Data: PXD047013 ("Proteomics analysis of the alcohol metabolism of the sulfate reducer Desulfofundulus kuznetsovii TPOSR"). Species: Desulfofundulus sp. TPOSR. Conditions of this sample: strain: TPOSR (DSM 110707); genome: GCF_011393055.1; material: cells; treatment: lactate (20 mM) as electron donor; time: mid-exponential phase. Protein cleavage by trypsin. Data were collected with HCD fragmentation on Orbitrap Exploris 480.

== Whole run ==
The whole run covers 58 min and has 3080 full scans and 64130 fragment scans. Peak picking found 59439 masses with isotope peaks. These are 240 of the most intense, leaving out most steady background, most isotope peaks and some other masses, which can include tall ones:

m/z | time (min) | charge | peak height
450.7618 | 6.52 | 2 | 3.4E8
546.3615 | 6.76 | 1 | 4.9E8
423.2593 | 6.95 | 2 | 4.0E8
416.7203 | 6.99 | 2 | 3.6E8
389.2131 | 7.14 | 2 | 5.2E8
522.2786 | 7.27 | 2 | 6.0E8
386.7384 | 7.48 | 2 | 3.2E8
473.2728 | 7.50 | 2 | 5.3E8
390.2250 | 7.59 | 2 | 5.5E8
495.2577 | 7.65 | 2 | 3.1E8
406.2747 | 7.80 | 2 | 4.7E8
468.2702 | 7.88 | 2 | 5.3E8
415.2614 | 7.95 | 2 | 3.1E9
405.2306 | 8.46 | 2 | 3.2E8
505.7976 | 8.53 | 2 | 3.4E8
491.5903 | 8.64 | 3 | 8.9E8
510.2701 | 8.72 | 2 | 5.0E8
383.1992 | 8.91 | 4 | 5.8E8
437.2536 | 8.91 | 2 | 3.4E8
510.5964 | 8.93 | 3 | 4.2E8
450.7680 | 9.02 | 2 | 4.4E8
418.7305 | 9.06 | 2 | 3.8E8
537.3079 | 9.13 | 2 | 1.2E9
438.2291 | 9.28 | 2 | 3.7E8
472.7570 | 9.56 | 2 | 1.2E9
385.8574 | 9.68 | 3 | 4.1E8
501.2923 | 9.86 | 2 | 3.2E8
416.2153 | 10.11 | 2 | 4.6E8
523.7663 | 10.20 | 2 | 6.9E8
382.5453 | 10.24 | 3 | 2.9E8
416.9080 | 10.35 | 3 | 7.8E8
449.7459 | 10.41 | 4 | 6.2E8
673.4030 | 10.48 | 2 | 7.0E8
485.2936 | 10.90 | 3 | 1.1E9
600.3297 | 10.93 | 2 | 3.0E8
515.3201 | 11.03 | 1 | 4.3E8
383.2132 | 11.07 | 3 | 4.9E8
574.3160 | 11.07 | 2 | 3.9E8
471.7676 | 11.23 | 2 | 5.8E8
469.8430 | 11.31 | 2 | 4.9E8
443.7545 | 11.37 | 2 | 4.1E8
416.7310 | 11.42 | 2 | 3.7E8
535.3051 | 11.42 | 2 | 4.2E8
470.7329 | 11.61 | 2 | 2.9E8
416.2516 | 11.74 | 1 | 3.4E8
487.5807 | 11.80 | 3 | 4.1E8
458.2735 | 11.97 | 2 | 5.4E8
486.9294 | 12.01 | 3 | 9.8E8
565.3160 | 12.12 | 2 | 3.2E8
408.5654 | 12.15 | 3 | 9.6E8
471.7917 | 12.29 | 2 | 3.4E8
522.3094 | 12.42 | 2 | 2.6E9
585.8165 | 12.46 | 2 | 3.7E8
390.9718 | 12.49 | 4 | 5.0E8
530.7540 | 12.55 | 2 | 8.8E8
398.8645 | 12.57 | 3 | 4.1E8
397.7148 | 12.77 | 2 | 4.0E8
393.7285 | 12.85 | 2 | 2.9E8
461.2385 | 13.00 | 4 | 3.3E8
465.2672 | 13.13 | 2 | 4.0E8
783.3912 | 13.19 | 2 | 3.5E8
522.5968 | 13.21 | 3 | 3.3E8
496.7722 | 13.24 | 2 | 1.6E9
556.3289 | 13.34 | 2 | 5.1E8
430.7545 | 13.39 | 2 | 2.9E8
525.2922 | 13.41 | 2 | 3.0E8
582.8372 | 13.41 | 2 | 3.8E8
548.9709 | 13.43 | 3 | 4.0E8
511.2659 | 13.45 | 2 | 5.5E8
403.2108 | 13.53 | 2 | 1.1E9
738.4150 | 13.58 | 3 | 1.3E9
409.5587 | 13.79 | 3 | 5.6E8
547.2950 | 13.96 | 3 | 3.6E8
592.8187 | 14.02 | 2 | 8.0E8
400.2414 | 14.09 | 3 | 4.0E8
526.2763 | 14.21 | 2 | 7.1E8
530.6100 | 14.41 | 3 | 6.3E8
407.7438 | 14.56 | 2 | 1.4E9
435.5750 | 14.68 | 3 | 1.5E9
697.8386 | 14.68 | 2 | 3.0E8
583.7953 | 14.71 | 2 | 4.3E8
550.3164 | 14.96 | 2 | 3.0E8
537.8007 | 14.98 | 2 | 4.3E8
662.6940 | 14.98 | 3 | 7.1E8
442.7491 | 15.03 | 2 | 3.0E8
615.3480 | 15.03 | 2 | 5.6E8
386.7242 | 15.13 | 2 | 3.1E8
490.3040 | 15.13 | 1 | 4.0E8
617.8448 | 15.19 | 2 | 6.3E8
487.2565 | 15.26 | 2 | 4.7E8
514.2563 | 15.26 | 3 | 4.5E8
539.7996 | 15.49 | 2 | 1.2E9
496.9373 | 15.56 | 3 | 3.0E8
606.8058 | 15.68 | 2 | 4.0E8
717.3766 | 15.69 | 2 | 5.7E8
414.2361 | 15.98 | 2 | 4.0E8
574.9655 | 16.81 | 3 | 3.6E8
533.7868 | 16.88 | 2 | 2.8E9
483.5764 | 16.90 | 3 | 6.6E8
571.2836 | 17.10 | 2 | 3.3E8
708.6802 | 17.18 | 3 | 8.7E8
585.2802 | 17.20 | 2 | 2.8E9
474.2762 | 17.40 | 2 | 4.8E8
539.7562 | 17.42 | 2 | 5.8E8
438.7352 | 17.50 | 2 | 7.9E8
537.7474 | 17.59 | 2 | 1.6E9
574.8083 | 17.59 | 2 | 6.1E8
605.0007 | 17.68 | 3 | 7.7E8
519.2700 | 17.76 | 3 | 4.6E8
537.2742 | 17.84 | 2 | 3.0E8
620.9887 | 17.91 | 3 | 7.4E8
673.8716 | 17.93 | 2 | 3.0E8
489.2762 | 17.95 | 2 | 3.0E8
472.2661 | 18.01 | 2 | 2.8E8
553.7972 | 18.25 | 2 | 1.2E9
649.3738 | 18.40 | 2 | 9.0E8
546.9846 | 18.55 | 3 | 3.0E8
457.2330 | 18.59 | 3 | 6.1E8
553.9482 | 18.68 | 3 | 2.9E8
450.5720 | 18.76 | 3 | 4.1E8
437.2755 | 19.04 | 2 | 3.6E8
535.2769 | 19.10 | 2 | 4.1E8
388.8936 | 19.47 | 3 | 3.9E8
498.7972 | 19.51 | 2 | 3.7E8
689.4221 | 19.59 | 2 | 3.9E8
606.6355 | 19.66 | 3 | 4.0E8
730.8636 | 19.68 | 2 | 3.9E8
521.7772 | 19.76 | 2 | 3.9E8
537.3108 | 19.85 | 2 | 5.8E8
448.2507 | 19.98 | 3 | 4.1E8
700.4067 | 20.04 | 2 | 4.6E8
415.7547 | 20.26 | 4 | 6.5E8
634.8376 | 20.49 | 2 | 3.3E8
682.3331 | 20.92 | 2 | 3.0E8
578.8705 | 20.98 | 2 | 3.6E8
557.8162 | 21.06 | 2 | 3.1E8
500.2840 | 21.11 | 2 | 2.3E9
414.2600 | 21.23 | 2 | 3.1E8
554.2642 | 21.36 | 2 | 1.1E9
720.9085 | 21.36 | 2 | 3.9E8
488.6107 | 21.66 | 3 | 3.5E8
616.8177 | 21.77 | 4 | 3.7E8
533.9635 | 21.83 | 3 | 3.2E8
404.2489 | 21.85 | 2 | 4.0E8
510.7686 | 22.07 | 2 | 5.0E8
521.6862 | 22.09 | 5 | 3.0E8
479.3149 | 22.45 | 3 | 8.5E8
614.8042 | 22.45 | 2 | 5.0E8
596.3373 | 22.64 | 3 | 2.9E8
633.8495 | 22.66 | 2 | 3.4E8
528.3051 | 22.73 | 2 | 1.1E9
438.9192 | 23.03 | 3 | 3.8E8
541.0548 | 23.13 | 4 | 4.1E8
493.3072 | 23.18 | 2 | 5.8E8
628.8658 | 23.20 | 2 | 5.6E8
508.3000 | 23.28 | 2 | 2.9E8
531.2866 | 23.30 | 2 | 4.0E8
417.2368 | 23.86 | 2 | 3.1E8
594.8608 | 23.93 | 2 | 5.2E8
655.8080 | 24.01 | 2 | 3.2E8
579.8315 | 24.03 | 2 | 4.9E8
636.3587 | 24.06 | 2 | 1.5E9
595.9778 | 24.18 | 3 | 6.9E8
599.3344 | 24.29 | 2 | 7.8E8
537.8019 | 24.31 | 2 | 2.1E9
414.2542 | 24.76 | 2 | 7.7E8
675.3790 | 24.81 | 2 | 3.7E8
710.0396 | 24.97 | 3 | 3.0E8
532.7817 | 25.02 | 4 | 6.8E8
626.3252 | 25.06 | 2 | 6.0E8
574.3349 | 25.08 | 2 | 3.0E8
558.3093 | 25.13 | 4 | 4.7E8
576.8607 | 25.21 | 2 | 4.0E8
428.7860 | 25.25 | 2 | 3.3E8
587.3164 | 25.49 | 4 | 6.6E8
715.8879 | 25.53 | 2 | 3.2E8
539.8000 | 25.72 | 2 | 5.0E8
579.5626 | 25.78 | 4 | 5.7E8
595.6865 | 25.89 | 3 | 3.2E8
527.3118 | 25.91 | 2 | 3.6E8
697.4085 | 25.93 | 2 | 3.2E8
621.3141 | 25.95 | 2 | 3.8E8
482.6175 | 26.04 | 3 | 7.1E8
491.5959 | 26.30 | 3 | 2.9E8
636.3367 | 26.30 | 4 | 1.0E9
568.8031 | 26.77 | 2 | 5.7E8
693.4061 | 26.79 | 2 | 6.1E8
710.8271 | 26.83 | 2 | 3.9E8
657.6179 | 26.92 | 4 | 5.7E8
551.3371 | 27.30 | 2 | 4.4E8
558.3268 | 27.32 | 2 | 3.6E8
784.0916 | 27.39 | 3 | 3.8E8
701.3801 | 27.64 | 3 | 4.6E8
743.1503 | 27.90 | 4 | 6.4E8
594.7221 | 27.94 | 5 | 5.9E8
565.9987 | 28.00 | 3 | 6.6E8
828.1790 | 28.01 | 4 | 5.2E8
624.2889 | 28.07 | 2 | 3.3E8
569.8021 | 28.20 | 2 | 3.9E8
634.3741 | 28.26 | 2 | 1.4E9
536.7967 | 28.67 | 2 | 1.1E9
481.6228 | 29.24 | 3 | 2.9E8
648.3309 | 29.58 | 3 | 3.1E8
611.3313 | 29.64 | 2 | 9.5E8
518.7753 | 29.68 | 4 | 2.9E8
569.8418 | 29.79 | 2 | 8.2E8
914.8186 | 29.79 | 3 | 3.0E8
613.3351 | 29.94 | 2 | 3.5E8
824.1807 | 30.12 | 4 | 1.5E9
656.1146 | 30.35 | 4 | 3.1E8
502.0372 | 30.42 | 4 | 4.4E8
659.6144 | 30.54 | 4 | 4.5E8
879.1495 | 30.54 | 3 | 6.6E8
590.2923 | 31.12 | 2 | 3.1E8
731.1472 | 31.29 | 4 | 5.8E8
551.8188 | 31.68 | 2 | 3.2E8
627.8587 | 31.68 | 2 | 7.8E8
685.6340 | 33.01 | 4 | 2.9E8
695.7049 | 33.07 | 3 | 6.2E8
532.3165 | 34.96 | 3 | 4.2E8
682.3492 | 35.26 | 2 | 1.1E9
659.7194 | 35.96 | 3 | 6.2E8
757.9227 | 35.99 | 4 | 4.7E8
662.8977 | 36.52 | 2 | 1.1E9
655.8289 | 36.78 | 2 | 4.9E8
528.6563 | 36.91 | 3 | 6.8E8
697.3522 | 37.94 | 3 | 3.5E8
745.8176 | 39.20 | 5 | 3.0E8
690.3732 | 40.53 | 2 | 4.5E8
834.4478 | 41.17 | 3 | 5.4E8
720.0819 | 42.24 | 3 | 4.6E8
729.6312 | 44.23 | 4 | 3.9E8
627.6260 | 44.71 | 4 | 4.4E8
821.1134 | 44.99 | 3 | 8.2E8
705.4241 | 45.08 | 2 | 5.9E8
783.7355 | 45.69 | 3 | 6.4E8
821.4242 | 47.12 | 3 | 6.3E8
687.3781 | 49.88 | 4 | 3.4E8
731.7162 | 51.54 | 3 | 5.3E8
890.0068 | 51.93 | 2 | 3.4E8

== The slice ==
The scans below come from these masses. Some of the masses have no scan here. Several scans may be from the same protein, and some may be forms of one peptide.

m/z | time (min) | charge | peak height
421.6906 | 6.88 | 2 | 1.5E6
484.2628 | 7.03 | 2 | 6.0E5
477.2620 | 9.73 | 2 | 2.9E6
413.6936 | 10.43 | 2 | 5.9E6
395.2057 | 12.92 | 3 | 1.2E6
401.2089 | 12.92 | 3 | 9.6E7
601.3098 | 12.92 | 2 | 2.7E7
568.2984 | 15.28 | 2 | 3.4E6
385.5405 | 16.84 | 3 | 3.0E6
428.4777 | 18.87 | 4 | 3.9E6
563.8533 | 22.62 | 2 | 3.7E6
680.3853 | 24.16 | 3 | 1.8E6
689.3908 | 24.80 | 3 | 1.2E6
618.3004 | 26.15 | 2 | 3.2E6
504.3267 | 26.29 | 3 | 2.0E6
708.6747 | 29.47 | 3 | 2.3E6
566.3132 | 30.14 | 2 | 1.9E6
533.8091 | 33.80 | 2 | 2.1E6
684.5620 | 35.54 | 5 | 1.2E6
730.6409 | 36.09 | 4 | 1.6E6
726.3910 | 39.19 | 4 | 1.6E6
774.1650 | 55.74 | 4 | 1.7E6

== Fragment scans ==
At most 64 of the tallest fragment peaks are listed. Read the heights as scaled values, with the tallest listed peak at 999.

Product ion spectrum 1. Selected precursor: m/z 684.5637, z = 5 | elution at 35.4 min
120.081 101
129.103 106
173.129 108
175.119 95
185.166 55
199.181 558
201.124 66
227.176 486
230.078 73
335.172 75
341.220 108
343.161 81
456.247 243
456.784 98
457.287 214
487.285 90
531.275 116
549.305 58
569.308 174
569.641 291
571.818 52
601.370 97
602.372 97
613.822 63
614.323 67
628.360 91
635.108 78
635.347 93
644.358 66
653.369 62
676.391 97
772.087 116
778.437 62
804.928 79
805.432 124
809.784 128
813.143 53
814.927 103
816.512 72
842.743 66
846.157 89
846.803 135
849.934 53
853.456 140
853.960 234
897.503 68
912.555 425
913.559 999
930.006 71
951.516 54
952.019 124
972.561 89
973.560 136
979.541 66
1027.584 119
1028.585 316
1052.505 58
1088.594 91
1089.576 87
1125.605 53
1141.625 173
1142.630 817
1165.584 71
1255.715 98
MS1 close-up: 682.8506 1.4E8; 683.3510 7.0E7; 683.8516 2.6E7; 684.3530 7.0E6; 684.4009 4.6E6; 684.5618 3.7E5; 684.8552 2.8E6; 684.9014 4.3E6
What each peak is: 175.119 y1, 569.308 y16+++, 569.641 y16+++ iso1, 613.822 y11++, 614.323 y11++ iso1, 804.928 y15++, 805.432 y15++ iso1, 853.456 y16++, 853.960 y16++ iso1, 951.516 y18++, 1052.505 b8, 1165.584 b9
Best candidate: MQEKQYLMIPGPTPVPPSVVAAMSRPMIGHR
Reliability: 60%
Competing matches: something else 40%
Another precursor seems to contribute: ILNDPTLELLAR (2+), giving 227.176 b2, 341.220 b3, 456.247 b4, 601.370 y5, 912.555 y8, 1027.584 y9, 1141.625 y10

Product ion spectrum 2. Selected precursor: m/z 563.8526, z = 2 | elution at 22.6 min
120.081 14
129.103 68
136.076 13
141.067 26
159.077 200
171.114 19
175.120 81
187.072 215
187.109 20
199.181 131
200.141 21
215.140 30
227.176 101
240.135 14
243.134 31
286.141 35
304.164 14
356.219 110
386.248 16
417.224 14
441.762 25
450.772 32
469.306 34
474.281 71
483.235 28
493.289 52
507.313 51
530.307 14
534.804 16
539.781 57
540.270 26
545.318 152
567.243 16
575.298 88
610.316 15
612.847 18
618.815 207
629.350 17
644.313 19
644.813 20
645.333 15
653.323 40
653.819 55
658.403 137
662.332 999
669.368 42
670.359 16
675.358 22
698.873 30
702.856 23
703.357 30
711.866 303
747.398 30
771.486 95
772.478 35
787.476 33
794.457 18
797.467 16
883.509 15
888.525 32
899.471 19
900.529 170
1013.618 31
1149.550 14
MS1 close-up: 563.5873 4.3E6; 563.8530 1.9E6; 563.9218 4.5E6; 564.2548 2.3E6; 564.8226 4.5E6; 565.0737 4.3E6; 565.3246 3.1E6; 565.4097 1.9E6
What each peak is: 129.103 y1-H2O, 199.181 a2, 227.176 b2, 356.219 b3, 386.248 y7++, 441.762 y8-H2O++, 450.772 y8++, 469.306 b4, 474.281 y4, 507.313 y9++, 545.318 y5, 658.403 y6, 771.486 y7, 883.509 y8-NH3, 900.529 y8, 1013.618 y9
Best candidate: ILELLAGNRK
Reliability: 99%
Competing matches: -

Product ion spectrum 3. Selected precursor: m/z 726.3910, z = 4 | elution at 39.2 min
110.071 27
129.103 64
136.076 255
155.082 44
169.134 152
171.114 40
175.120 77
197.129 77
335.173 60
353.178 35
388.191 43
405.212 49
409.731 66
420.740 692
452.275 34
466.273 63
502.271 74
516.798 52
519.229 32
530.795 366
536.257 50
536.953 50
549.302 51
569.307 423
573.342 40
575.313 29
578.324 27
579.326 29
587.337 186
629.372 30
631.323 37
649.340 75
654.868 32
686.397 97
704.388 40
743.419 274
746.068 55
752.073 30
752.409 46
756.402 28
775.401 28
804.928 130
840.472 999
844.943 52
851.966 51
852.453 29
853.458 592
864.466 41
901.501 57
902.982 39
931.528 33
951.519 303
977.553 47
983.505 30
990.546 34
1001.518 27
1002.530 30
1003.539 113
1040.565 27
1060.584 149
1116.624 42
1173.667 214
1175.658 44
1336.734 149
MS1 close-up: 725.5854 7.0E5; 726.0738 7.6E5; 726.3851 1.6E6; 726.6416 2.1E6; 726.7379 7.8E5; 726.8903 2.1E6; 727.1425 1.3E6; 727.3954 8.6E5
What each peak is: 110.071 H immonium, 136.076 Y immonium, 175.120 y1, 388.191 b3-NH3, 405.212 b3, 519.229 b4-NH3, 536.257 b4, 536.953 y15+++, 549.302 internal PGPTPV, 569.307 y16+++, 631.323 b5-H2O, 649.340 b5, 752.073 y22+++, 752.409 y22+++ iso1, 756.402 y14++, 804.928 y15++, 844.943 y16-NH3++, 853.458 y16++, 902.982 y17++, 951.519 y18++, 983.505 b9-H2O, 1001.518 b9, 1002.530 b9 iso1
Best candidate: QYLMIPGPTPVPPSVVAAMSRPMIGHR
Reliability: 90%
Competing matches: -

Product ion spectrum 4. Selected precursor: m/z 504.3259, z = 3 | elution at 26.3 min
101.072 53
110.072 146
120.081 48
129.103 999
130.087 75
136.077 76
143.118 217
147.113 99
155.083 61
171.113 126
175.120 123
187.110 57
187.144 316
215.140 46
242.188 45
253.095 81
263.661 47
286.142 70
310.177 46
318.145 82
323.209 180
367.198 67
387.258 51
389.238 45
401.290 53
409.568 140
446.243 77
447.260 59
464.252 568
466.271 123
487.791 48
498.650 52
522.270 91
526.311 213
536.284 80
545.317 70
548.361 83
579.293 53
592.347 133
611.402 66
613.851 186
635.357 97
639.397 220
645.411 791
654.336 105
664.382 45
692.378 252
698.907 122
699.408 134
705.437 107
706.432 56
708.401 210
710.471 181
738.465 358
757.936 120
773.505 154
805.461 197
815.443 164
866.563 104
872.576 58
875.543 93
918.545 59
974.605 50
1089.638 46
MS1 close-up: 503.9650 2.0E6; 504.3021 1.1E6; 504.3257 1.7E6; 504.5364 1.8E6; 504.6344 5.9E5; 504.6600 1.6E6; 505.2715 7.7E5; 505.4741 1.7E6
What each peak is: 101.072 Q immonium, 120.081 F immonium, 175.120 y1, 263.661 b4++, 323.209 y5++, 387.258 y6++, 401.290 y3, 498.650 precursor-NH3+++, 526.311 b4, 548.361 y4, 611.402 a5, 639.397 b5, 645.411 y5, 710.471 a6, 738.465 b6, 773.505 y6, 866.563 b7, 872.576 y7
Best candidate: RLQQLVKPFILR
Reliability: 99%
Competing matches: -

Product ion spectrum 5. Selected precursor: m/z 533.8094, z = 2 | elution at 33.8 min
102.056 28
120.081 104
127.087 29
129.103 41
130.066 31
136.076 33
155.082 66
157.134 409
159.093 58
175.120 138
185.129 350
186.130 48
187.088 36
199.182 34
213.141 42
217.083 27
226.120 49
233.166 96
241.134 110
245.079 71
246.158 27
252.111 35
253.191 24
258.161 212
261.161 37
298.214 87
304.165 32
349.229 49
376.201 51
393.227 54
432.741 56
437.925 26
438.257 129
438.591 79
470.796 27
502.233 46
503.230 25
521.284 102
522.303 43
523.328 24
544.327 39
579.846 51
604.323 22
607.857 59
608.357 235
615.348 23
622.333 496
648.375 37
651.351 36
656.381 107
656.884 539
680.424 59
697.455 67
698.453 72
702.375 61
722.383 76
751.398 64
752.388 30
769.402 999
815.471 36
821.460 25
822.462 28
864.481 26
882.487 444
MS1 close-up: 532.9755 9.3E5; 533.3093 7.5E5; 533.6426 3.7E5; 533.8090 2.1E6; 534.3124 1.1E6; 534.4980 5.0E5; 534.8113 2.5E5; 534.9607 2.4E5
What each peak is: 120.081 F immonium, 157.134 a2, 175.120 y1, 185.129 b2, 186.130 b2 iso1, 233.166 internal IF-CO, 246.158 y2, 261.161 internal IF, 298.214 b3, 376.201 y3-NH3, 393.227 y3, 432.741 y7-H2O++, 521.284 y4, 604.323 y5-H2O, 622.333 y5, 656.381 b6-H2O, 751.398 y6-H2O, 769.402 y6, 821.460 b7, 864.481 y7-H2O, 882.487 y7
Best candidate: ALIFTQFAR
Reliability: 99%
Competing matches: -

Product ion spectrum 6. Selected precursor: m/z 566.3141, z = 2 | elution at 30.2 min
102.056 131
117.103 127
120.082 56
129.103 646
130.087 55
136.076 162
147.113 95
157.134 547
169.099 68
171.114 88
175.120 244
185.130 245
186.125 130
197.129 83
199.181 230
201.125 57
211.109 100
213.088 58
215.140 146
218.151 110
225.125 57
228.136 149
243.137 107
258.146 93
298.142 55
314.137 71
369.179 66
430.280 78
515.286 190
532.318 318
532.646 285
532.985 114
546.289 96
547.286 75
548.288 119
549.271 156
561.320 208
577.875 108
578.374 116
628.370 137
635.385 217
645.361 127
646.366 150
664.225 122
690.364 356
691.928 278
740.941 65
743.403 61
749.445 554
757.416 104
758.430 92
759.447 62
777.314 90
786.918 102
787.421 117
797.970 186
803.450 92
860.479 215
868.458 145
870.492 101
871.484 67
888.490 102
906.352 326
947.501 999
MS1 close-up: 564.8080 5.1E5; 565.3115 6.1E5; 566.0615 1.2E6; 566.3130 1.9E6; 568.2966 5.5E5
What each peak is: 102.056 E immonium, 157.134 a2, 175.120 y1, 185.130 b2, 258.146 internal ISG, 430.280 y4, 561.320 y5, 690.364 y6, 803.450 y7, 860.479 y8, 868.458 b9-H2O, 947.501 y9
Best candidate: AISGLEMALAR
Reliability: 99%
Competing matches: -

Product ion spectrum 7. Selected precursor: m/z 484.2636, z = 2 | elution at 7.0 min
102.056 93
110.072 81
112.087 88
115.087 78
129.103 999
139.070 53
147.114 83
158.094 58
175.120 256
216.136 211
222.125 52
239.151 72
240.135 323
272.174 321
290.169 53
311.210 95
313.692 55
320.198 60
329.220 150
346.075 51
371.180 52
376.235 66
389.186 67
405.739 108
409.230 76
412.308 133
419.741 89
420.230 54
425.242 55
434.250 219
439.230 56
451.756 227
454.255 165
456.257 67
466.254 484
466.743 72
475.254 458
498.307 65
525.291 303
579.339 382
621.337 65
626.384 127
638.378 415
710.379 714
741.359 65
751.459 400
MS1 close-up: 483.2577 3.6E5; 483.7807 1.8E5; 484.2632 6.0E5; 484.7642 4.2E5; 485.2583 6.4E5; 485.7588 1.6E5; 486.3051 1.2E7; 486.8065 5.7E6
What each peak is: 102.056 a1, 110.072 H immonium, 112.087 R-NH3 immonium, 158.094 y1-NH3, 175.120 y1, 240.135 b2-H2O, 272.174 y2, 290.169 y5++, 371.180 b3-H2O, 389.186 b3, 409.230 y3, 419.741 y7++, 466.254 y4, 475.254 precursor-H2O++, 579.339 y5, 710.379 y6
Best candidate: EKMLGHPR
Reliability: 99%
Competing matches: -

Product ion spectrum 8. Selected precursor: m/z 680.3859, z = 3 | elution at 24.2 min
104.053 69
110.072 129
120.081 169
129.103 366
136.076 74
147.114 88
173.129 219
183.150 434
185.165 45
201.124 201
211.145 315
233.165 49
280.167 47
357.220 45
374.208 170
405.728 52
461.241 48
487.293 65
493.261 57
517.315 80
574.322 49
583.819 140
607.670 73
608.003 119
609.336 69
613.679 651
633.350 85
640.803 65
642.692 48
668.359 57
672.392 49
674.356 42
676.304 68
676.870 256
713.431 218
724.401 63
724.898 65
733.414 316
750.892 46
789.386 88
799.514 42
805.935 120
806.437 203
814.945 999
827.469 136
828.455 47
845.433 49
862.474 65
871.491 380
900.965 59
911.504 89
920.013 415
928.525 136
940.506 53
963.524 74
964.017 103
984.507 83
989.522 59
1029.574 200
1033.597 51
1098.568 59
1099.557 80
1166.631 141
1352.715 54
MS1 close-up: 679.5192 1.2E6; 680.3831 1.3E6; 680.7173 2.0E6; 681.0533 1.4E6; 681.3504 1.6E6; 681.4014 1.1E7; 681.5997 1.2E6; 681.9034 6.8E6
What each peak is: 110.072 H immonium, 129.103 y1-H2O, 136.076 Y immonium, 147.114 y1, 173.129 a2, 183.150 internal PL-CO, 201.124 b2, 211.145 internal PL, 280.167 b3-H2O, 357.220 y6++, 374.208 internal PLY, 405.728 y7-NH3++, 461.241 internal SPLY, 487.293 internal PLYI, 574.322 b5, 583.819 y10++, 613.679 y16+++, 633.350 y11++, 642.692 y17+++, 668.359 y12-NH3++, 676.870 y12++, 713.431 y6, 724.401 y13-H2O++, 724.898 y13-NH3++, 733.414 y13++, 805.935 y14-H2O++, 806.437 y14-NH3++, 814.945 y14++, 827.469 y7, 862.474 y15-H2O++, 871.491 y15++, 911.504 y8-NH3, 920.013 y16++, 928.525 y8, 963.524 y17++, 964.017 y17++ iso1, 1029.574 y9, 1166.631 y10
Best candidate: LSPLYISVHTTNPALREK
Reliability: 99%
Competing matches: -

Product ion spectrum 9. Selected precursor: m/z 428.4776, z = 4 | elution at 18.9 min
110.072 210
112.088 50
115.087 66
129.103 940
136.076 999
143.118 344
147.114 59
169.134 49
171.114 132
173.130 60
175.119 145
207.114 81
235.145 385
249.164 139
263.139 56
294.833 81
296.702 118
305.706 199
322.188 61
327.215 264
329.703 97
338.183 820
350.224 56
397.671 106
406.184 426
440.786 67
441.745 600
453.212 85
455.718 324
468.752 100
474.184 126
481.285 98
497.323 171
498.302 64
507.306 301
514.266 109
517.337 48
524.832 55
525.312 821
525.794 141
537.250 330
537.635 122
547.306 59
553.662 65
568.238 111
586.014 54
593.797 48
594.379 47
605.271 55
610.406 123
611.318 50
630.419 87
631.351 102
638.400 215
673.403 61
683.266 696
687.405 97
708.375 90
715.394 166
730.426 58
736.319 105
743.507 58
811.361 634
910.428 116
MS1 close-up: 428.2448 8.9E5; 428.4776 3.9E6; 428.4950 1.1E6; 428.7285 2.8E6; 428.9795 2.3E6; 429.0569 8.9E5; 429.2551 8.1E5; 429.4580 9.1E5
What each peak is: 112.088 R-NH3 immonium, 136.076 Y immonium, 143.118 a2, 171.114 b2, 175.119 y1, 235.145 internal YV-CO, 263.139 internal YV, 327.215 b3, 338.183 y2, 397.671 y6-NH3++, 406.184 y6++, 453.212 y3, 455.718 y7++, 474.184 internal KDDD, 497.323 a5, 507.306 b5-H2O, 514.266 y12+++, 525.312 b5, 537.250 y8++, 568.238 y4, 593.797 y9++, 610.406 a6, 638.400 b6, 683.266 y5, 811.361 y6, 910.428 y7
Best candidate: GLRPTLYVKDDDYR
Reliability: 99%
Competing matches: -

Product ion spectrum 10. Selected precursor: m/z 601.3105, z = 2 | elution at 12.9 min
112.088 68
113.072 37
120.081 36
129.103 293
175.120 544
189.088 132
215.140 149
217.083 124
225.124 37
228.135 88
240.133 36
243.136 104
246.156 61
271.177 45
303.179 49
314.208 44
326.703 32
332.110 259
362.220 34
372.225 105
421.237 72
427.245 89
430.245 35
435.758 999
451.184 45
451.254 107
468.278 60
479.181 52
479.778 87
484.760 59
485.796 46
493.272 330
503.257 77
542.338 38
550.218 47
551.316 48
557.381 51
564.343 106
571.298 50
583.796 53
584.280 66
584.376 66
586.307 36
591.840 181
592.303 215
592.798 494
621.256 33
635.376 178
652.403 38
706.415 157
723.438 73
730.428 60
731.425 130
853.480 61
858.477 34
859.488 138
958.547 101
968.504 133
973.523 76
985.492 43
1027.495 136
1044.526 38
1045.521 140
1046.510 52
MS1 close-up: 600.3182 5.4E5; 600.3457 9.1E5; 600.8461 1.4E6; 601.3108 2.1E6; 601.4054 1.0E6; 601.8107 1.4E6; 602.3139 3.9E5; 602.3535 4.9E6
What each peak is: 112.088 R-NH3 immonium, 120.081 F immonium, 175.120 y1, 189.088 a2, 217.083 b2, 326.703 y5++, 332.110 b3, 362.220 y6++, 427.245 y7-NH3++, 435.758 y7++, 451.184 a4, 451.254 y3-NH3, 468.278 y3, 479.181 b4, 484.760 y8-NH3++, 493.272 y8++, 550.218 b5, 564.343 y4-NH3, 592.303 precursor-H2O++, 592.798 precursor-NH3++, 621.256 b6, 635.376 y5-NH3, 652.403 y5, 706.415 y6-NH3, 723.438 y6, 853.480 y7-NH3, 968.504 y8-NH3, 1027.495 b9
Best candidate: SEDFAALHRR
Reliability: 99%
Competing matches: -

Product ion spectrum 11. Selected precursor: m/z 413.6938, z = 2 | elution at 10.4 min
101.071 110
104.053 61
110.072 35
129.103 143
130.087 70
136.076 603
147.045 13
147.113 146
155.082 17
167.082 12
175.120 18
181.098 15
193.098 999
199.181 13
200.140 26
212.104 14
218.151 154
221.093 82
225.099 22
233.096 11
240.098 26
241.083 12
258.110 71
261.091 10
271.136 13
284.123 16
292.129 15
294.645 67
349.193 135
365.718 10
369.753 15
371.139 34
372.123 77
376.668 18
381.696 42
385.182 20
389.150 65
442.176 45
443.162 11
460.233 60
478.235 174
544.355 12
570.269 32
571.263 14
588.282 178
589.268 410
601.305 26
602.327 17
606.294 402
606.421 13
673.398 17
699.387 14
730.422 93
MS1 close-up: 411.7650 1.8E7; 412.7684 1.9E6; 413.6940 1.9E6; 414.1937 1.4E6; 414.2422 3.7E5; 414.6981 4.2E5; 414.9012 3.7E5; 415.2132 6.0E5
What each peak is: 101.071 Q immonium, 104.053 M immonium, 129.103 y1-H2O, 130.087 y1-NH3, 136.076 Y immonium, 147.113 y1, 193.098 a2, 200.140 y2-H2O, 218.151 y2, 221.093 b2, 233.096 internal EM-CO, 240.098 internal QE-H2O, 258.110 internal QE, 261.091 internal EM, 292.129 internal YQ, 294.645 y5-H2O++, 349.193 y3, 371.139 internal QEM-H2O, 376.668 y6-NH3++, 385.182 y6++, 389.150 internal QEM, 478.235 y4, 588.282 y5-H2O, 589.268 y5-NH3, 606.294 y5
Best candidate: GYQEMAK
Reliability: 99%
Competing matches: -

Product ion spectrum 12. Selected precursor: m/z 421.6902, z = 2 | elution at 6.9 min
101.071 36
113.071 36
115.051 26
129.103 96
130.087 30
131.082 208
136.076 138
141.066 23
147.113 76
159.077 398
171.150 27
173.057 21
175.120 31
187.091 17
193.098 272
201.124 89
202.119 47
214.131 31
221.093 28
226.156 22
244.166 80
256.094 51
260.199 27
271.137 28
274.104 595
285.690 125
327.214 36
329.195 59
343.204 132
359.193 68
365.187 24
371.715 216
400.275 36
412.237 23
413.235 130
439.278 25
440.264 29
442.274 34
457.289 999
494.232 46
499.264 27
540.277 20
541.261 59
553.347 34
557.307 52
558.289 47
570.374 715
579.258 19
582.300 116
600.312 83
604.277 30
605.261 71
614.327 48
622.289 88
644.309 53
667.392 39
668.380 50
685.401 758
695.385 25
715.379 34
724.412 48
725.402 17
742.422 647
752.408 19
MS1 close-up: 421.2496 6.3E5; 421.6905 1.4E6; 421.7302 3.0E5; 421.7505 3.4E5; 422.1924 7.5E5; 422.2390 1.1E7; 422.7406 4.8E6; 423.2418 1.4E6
Relative to scan 11, this peptide measures about 15.99 Da heavier. Shared peaks include that scan's b2 and y1. Moved by the same mass: that scan's y3 to 365.187, y4 to 494.232, y5 to 622.289.
What each peak is: 101.071 Q immonium, 129.103 y1-H2O, 130.087 y1-NH3, 136.076 Y immonium, 147.113 y1, 193.098 a2, 201.124 y2-NH3, 221.093 b2, 365.187 y3, 494.232 y4, 558.289 y5-CH4SO, 604.277 y5-H2O, 605.261 y5-NH3, 622.289 y5
Best candidate: GYQEM(ox)AK
Reliability: 90%
Competing matches: -

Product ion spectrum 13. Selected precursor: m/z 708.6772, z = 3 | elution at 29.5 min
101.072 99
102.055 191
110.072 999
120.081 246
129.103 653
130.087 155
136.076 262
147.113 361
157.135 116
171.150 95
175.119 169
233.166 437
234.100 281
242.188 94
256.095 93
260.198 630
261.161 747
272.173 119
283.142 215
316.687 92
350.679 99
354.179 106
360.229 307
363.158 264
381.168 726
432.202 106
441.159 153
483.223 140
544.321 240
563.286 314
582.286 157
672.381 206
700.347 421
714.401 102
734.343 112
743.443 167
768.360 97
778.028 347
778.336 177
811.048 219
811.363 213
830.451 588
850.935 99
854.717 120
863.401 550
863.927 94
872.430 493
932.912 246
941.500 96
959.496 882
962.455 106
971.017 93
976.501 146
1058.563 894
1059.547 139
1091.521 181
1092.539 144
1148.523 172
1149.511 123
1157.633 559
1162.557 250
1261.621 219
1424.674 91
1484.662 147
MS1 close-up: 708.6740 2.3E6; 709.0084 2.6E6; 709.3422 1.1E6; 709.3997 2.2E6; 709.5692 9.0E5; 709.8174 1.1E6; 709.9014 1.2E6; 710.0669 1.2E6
What each peak is: 101.072 Q immonium, 102.055 E immonium, 110.072 H immonium, 129.103 y1-H2O, 130.087 y1-NH3, 136.076 Y immonium, 147.113 y1, 242.188 y2-H2O, 260.198 y2, 283.142 internal PGQ, 350.679 y6++, 354.179 internal PGQA, 363.158 b3-H2O, 381.168 b3, 432.202 y7++, 441.159 internal HGMD, 483.223 internal PGQAE, 563.286 y5, 700.347 y6, 734.343 b7, 863.401 y7, 872.430 y16++, 932.912 b17++, 962.455 b9, 976.501 y8, 1091.521 y9, 1148.523 b11, 1162.557 y10, 1261.621 y11, 1424.674 b13
Best candidate: GWHPGQAEVADLYHGMDLK
Reliability: 99%
Competing matches: -

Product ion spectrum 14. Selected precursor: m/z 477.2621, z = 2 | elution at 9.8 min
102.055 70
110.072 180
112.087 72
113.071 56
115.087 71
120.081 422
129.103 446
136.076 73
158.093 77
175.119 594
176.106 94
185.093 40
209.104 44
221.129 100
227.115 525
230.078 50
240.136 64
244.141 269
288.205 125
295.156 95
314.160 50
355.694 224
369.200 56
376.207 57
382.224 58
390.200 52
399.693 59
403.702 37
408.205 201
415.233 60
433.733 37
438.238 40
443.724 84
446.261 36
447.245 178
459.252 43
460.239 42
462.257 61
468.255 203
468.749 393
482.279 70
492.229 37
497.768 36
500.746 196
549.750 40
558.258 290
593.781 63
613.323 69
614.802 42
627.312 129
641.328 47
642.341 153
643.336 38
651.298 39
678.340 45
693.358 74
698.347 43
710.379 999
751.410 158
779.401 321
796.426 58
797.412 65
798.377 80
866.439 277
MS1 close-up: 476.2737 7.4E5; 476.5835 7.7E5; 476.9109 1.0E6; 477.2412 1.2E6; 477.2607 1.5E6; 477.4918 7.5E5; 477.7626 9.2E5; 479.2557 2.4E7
What each peak is: 110.072 H immonium, 112.087 R-NH3 immonium, 158.093 y1-NH3, 175.119 y1, 227.115 b2-NH3, 244.141 b2, 295.156 y2-NH3, 355.694 y6++, 369.200 y3, 390.200 b7++, 468.255 precursor-H2O++, 468.749 precursor-NH3++, 613.323 y5, 642.341 b6, 693.358 y6-NH3, 710.379 y6, 751.410 a7, 779.401 b7
Best candidate: SRPMIGHR
Reliability: 99%
Competing matches: -

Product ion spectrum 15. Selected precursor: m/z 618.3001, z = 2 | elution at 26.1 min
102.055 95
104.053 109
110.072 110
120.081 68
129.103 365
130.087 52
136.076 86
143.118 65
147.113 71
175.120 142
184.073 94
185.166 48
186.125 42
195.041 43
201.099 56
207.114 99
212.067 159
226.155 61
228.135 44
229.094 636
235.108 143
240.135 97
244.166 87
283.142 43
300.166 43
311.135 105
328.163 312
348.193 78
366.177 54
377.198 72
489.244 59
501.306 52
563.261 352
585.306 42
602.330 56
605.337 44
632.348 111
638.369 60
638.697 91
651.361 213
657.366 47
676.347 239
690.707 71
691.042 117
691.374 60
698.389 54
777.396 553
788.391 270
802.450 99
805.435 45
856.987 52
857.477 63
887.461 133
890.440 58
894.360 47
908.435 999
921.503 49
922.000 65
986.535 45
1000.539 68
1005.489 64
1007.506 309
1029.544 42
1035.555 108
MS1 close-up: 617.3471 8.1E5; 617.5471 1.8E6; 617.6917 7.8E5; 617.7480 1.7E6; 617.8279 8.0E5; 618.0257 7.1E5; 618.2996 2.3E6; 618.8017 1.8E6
What each peak is: 102.055 E immonium, 104.053 M immonium, 175.120 y1, 201.099 a2, 212.067 b2-NH3, 229.094 b2, 300.166 a3, 311.135 b3-NH3, 328.163 b3, 377.198 y3, 563.261 y5, 676.347 y6, 777.396 y7, 908.435 y8, 1007.506 y9
Best candidate: NNVMTLGEAMR
Reliability: 99%
Competing matches: -

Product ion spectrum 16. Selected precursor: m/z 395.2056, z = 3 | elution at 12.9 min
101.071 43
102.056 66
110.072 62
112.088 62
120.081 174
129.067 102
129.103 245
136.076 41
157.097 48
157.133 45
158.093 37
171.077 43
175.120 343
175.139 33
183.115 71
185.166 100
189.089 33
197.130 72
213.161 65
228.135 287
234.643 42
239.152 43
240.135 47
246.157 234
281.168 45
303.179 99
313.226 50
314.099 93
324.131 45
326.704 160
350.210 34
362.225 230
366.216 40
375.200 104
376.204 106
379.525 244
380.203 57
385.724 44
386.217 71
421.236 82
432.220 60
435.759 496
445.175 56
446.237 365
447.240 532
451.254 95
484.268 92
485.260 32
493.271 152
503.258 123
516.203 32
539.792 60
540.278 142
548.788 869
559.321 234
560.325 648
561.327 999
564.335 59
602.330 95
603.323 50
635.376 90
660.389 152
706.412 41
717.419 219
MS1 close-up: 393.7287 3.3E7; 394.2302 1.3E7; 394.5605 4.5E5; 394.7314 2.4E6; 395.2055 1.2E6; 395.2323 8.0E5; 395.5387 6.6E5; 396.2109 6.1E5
Against scan 10, the neutral mass is about 18.01 Da lighter. Recurring here: scan 10's y1, y5++, y6++, y7++ and y8++. Shifted by that mass: that scan's b3 to 314.099.
What each peak is: 110.072 H immonium, 112.088 R-NH3 immonium, 120.081 F immonium, 158.093 y1-NH3, 171.077 a2, 175.120 y1, 234.643 y3++, 314.099 b3, 326.704 y5++, 362.225 y6++, 435.759 y7++, 445.175 internal E(-h2o)DFA, 451.254 y3-NH3, 484.268 y8-H2O++, 493.271 y8++, 540.278 y9-NH3++, 548.788 y9++, 564.335 y4-NH3, 635.376 y5-NH3, 706.412 y6-NH3
Best candidate: SE(-h2o)DFAALHRR
Reliability: 65%
Competing matches: SED(-h2o)FAALHRR 15%; S(-h2o)EDFAALHRR 5%

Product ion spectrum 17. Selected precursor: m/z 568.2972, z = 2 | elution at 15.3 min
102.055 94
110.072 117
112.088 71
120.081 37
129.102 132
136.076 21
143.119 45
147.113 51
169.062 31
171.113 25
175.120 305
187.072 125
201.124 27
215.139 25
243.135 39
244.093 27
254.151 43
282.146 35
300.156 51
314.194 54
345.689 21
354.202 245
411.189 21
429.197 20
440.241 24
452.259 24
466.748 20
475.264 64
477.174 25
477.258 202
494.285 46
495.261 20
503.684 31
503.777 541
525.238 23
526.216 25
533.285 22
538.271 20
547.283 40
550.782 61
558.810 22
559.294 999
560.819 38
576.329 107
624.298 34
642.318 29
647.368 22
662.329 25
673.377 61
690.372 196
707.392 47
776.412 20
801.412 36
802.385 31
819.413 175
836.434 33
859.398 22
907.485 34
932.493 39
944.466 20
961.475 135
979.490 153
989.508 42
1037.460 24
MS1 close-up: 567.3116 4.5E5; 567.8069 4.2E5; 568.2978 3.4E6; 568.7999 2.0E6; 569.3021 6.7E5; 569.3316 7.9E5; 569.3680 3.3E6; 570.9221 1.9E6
What each peak is: 102.055 a1, 112.088 R-NH3 immonium, 136.076 Y immonium, 143.119 internal GL-CO, 169.062 b2-H2O, 171.113 internal GL, 175.120 y1, 187.072 b2, 215.139 internal LE-CO, 243.135 internal LE, 244.093 internal EN, 282.146 b3-H2O, 300.156 b3, 314.194 y2-NH3, 345.689 y5-NH3++, 354.202 y5++, 411.189 b4-H2O, 429.197 b4, 466.748 y7-NH3++, 475.264 y7++, 477.258 y3-NH3, 494.285 y3, 495.261 y8-NH3++, 503.777 y8++, 525.238 b5-H2O, 526.216 b5-NH3, 533.285 internal NVYR, 559.294 precursor-H2O++, 576.329 y4-NH3, 624.298 b6-H2O, 642.318 b6, 690.372 y5-NH3, 707.392 y5, 819.413 y6-NH3, 836.434 y6, 932.493 y7-NH3, 961.475 b8, 989.508 y8-NH3
Best candidate: EGLENVYRR
Reliability: 99%
Competing matches: -

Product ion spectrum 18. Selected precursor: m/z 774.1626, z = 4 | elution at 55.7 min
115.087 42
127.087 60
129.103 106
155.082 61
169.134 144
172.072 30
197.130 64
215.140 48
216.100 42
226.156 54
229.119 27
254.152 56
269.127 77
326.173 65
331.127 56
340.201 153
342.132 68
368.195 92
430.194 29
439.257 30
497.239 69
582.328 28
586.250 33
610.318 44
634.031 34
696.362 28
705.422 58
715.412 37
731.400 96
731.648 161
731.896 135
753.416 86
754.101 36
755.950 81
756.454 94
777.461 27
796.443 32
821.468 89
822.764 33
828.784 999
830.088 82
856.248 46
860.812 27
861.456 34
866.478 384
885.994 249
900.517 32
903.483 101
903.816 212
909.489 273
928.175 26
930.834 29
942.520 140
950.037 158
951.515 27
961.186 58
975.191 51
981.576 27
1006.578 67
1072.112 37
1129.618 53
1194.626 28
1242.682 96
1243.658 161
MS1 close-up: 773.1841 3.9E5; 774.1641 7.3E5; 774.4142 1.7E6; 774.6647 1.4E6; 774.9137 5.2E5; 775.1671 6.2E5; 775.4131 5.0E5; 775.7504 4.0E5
What each peak is: 127.087 internal GP-CO, 155.082 internal GP, 169.134 internal PV-CO, 172.072 b3, 197.130 internal PV, 229.119 internal VE, 254.152 internal GPV, 269.127 b4, 326.173 internal PVE, 340.201 a5, 342.132 internal PED, 368.195 b5, 439.257 internal PVEL, 497.239 b6, 582.328 a7, 610.318 b7, 705.422 y12++, 731.400 y25++++, 731.648 y25++++ iso1, 731.896 y25++++ iso2, 753.416 y19+++, 755.950 y13++, 756.454 y13++ iso1, 796.443 y20+++, 821.468 y14++, 828.784 y21+++, 866.478 y22+++, 885.994 y15++, 909.489 y23+++, 942.520 y24+++, 950.037 y16++, 981.576 y8-NH3, 1006.578 y17++, 1072.112 y18++, 1129.618 y19++, 1242.682 y21++
Best candidate: GGGPVELPEDMLKEMTGQLIAWRLPLSR
Reliability: 90%
Competing matches: -

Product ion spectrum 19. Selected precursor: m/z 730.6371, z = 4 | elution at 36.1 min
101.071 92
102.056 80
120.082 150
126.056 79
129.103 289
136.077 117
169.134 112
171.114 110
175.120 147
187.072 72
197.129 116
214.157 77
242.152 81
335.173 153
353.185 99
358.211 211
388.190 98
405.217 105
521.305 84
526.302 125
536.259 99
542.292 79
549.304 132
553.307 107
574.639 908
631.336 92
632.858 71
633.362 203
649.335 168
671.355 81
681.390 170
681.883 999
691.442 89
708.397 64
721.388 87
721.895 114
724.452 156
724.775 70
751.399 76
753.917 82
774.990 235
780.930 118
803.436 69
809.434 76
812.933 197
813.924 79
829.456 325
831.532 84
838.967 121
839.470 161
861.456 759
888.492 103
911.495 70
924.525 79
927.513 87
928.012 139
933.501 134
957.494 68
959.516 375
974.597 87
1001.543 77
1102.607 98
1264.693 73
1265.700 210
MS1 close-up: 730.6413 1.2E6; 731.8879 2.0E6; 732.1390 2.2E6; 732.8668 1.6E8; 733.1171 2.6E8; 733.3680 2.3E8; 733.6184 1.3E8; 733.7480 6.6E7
What each peak is: 101.071 a1, 136.077 Y immonium, 175.120 y1, 242.152 internal VAA, 353.185 internal PGPT, 388.190 b3-NH3, 405.217 b3, 536.259 b4, 542.292 y15+++, 549.304 internal PGPTPV, 574.639 y16+++, 631.336 b5-H2O, 649.335 b5, 671.355 y12++, 780.930 y15-CH4SO++, 812.933 y15++, 829.456 y16-CH4SO++, 861.456 y16++, 927.513 y18-CH4SO++, 928.012 y18-CH4SO++ iso1, 959.516 y18++, 1001.543 y19-NH3++
Best candidate: QYLMIPGPTPVPPSVVAAMSRPM(ox)IGHR isolated at M+1
Reliability: 50%
Competing matches: QYLMIPGPTPVPPSVVAAM(ox)SRPMIGHR isolated at M+1 35%; something else 15%

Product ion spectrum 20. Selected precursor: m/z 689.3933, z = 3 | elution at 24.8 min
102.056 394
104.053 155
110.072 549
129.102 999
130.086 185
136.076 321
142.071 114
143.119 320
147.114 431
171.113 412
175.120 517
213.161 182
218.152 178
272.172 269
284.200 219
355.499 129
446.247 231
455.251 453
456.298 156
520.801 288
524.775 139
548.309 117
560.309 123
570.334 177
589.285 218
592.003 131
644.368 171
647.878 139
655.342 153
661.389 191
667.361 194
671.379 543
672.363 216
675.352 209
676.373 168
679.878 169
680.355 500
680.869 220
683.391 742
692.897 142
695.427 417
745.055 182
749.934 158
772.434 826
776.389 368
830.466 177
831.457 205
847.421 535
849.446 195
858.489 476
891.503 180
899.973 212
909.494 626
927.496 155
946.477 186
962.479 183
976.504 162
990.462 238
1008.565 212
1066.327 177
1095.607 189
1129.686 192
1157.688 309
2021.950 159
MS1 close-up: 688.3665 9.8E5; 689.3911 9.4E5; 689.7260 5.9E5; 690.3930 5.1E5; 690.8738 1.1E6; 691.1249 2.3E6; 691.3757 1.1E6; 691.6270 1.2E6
What each peak is: 110.072 H immonium, 136.076 Y immonium, 175.120 y1, 446.247 y8-H2O++, 455.251 y8++, 456.298 y4, 520.801 b9-H2O++, 548.309 y10++, 570.334 y5, 647.878 b11++, 671.379 y6, 683.391 precursor-H2O+++, 695.427 b6, 772.434 y7, 858.489 b7, 891.503 y16++, 909.494 y8, 1008.565 y9, 1095.607 y10, 1129.686 a10, 1157.688 b10
Best candidate: QRLSPLYISVHTTNPALR
Reliability: 99%
Competing matches: -

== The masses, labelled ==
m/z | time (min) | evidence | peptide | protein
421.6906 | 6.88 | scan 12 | GYQEM(ox)AK | Transcriptional regulator, CopG family (A0A1M6JLG6)
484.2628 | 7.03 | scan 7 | EKMLGHPR | Putative radical SAM enzyme, TIGR03279 family (A0A1M6HI74)
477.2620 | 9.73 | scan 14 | SRPMIGHR | Aspartate aminotransferase (A0A1M6LFM0)
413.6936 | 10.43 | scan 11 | GYQEMAK | Transcriptional regulator, CopG family (A0A1M6JLG6)
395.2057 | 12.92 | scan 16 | SE(-h2o)DFAALHRR (site uncertain) | Aspartate aminotransferase (A0A1M6LFM0)
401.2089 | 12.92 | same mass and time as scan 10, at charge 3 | SEDFAALHRR | Aspartate aminotransferase (A0A1M6LFM0)
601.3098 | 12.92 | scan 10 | SEDFAALHRR | Aspartate aminotransferase (A0A1M6LFM0)
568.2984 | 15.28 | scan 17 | EGLENVYRR | Aspartate aminotransferase (A0A1M6LFM0)
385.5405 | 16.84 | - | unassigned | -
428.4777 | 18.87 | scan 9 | GLRPTLYVKDDDYR | Putative radical SAM enzyme, TIGR03279 family (A0A1M6HI74)
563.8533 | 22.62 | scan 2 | ILELLAGNRK | Superfamily II DNA or RNA helicase, SNF2 family (A0A1M6IPZ6)
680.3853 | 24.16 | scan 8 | LSPLYISVHTTNPALREK | Putative radical SAM enzyme, TIGR03279 family (A0A1M6HI74)
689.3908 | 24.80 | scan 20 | QRLSPLYISVHTTNPALR | Putative radical SAM enzyme, TIGR03279 family (A0A1M6HI74)
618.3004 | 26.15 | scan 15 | NNVMTLGEAMR | Superfamily II DNA or RNA helicase, SNF2 family (A0A1M6IPZ6)
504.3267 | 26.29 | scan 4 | RLQQLVKPFILR | Superfamily II DNA or RNA helicase, SNF2 family (A0A1M6IPZ6)
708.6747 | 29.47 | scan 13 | GWHPGQAEVADLYHGMDLK | Superfamily II DNA or RNA helicase, SNF2 family (A0A1M6IPZ6)
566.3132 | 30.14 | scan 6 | AISGLEMALAR | Aspartate aminotransferase (A0A1M6LFM0)
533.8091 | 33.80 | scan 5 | ALIFTQFAR | Superfamily II DNA or RNA helicase, SNF2 family (A0A1M6IPZ6)
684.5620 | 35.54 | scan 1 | MQEKQYLMIPGPTPVPPSVVAAMSRPMIGHR (uncertain) | Aspartate aminotransferase (A0A1M6LFM0), if the peptide is right
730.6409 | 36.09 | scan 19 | QYLMIPGPTPVPPSVVAAMSRPM(ox)IGHR isolated at M+1 (site uncertain) | Aspartate aminotransferase (A0A1M6LFM0)
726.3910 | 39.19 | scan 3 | QYLMIPGPTPVPPSVVAAMSRPMIGHR | Aspartate aminotransferase (A0A1M6LFM0)
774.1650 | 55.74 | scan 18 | GGGPVELPEDMLKEMTGQLIAWRLPLSR | Superfamily II DNA or RNA helicase, SNF2 family (A0A1M6IPZ6)

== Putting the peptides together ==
- Scans 2, 4, 5, 13, 15 and 18: 6 peptides of Superfamily II DNA or RNA helicase, SNF2 family (SAMN02745219_02392, A0A1M6IPZ6, Desulfofundulus thermosubterraneus). These scans cover residues 48-66, 269-296, 501-521, 776-787 and 890-898 of its 1049 residues.
- Scans 3, 6, 10, 14, 16, 17 and 19: 5 peptides of Aspartate aminotransferase (SAMN02745219_03141, A0A1M6LFM0, Desulfofundulus thermosubterraneus). These scans cover residues 5-41, 258-266 and 350-360 of its 383 residues. Scan 1 may belong here too.
- Scans 7, 8, 9 and 20: 4 peptides of Putative radical SAM enzyme, TIGR03279 family (SAMN02745219_02026, A0A1M6HI74, Desulfofundulus thermosubterraneus). These scans cover residues 105-118 and 143-168 of its 436 residues.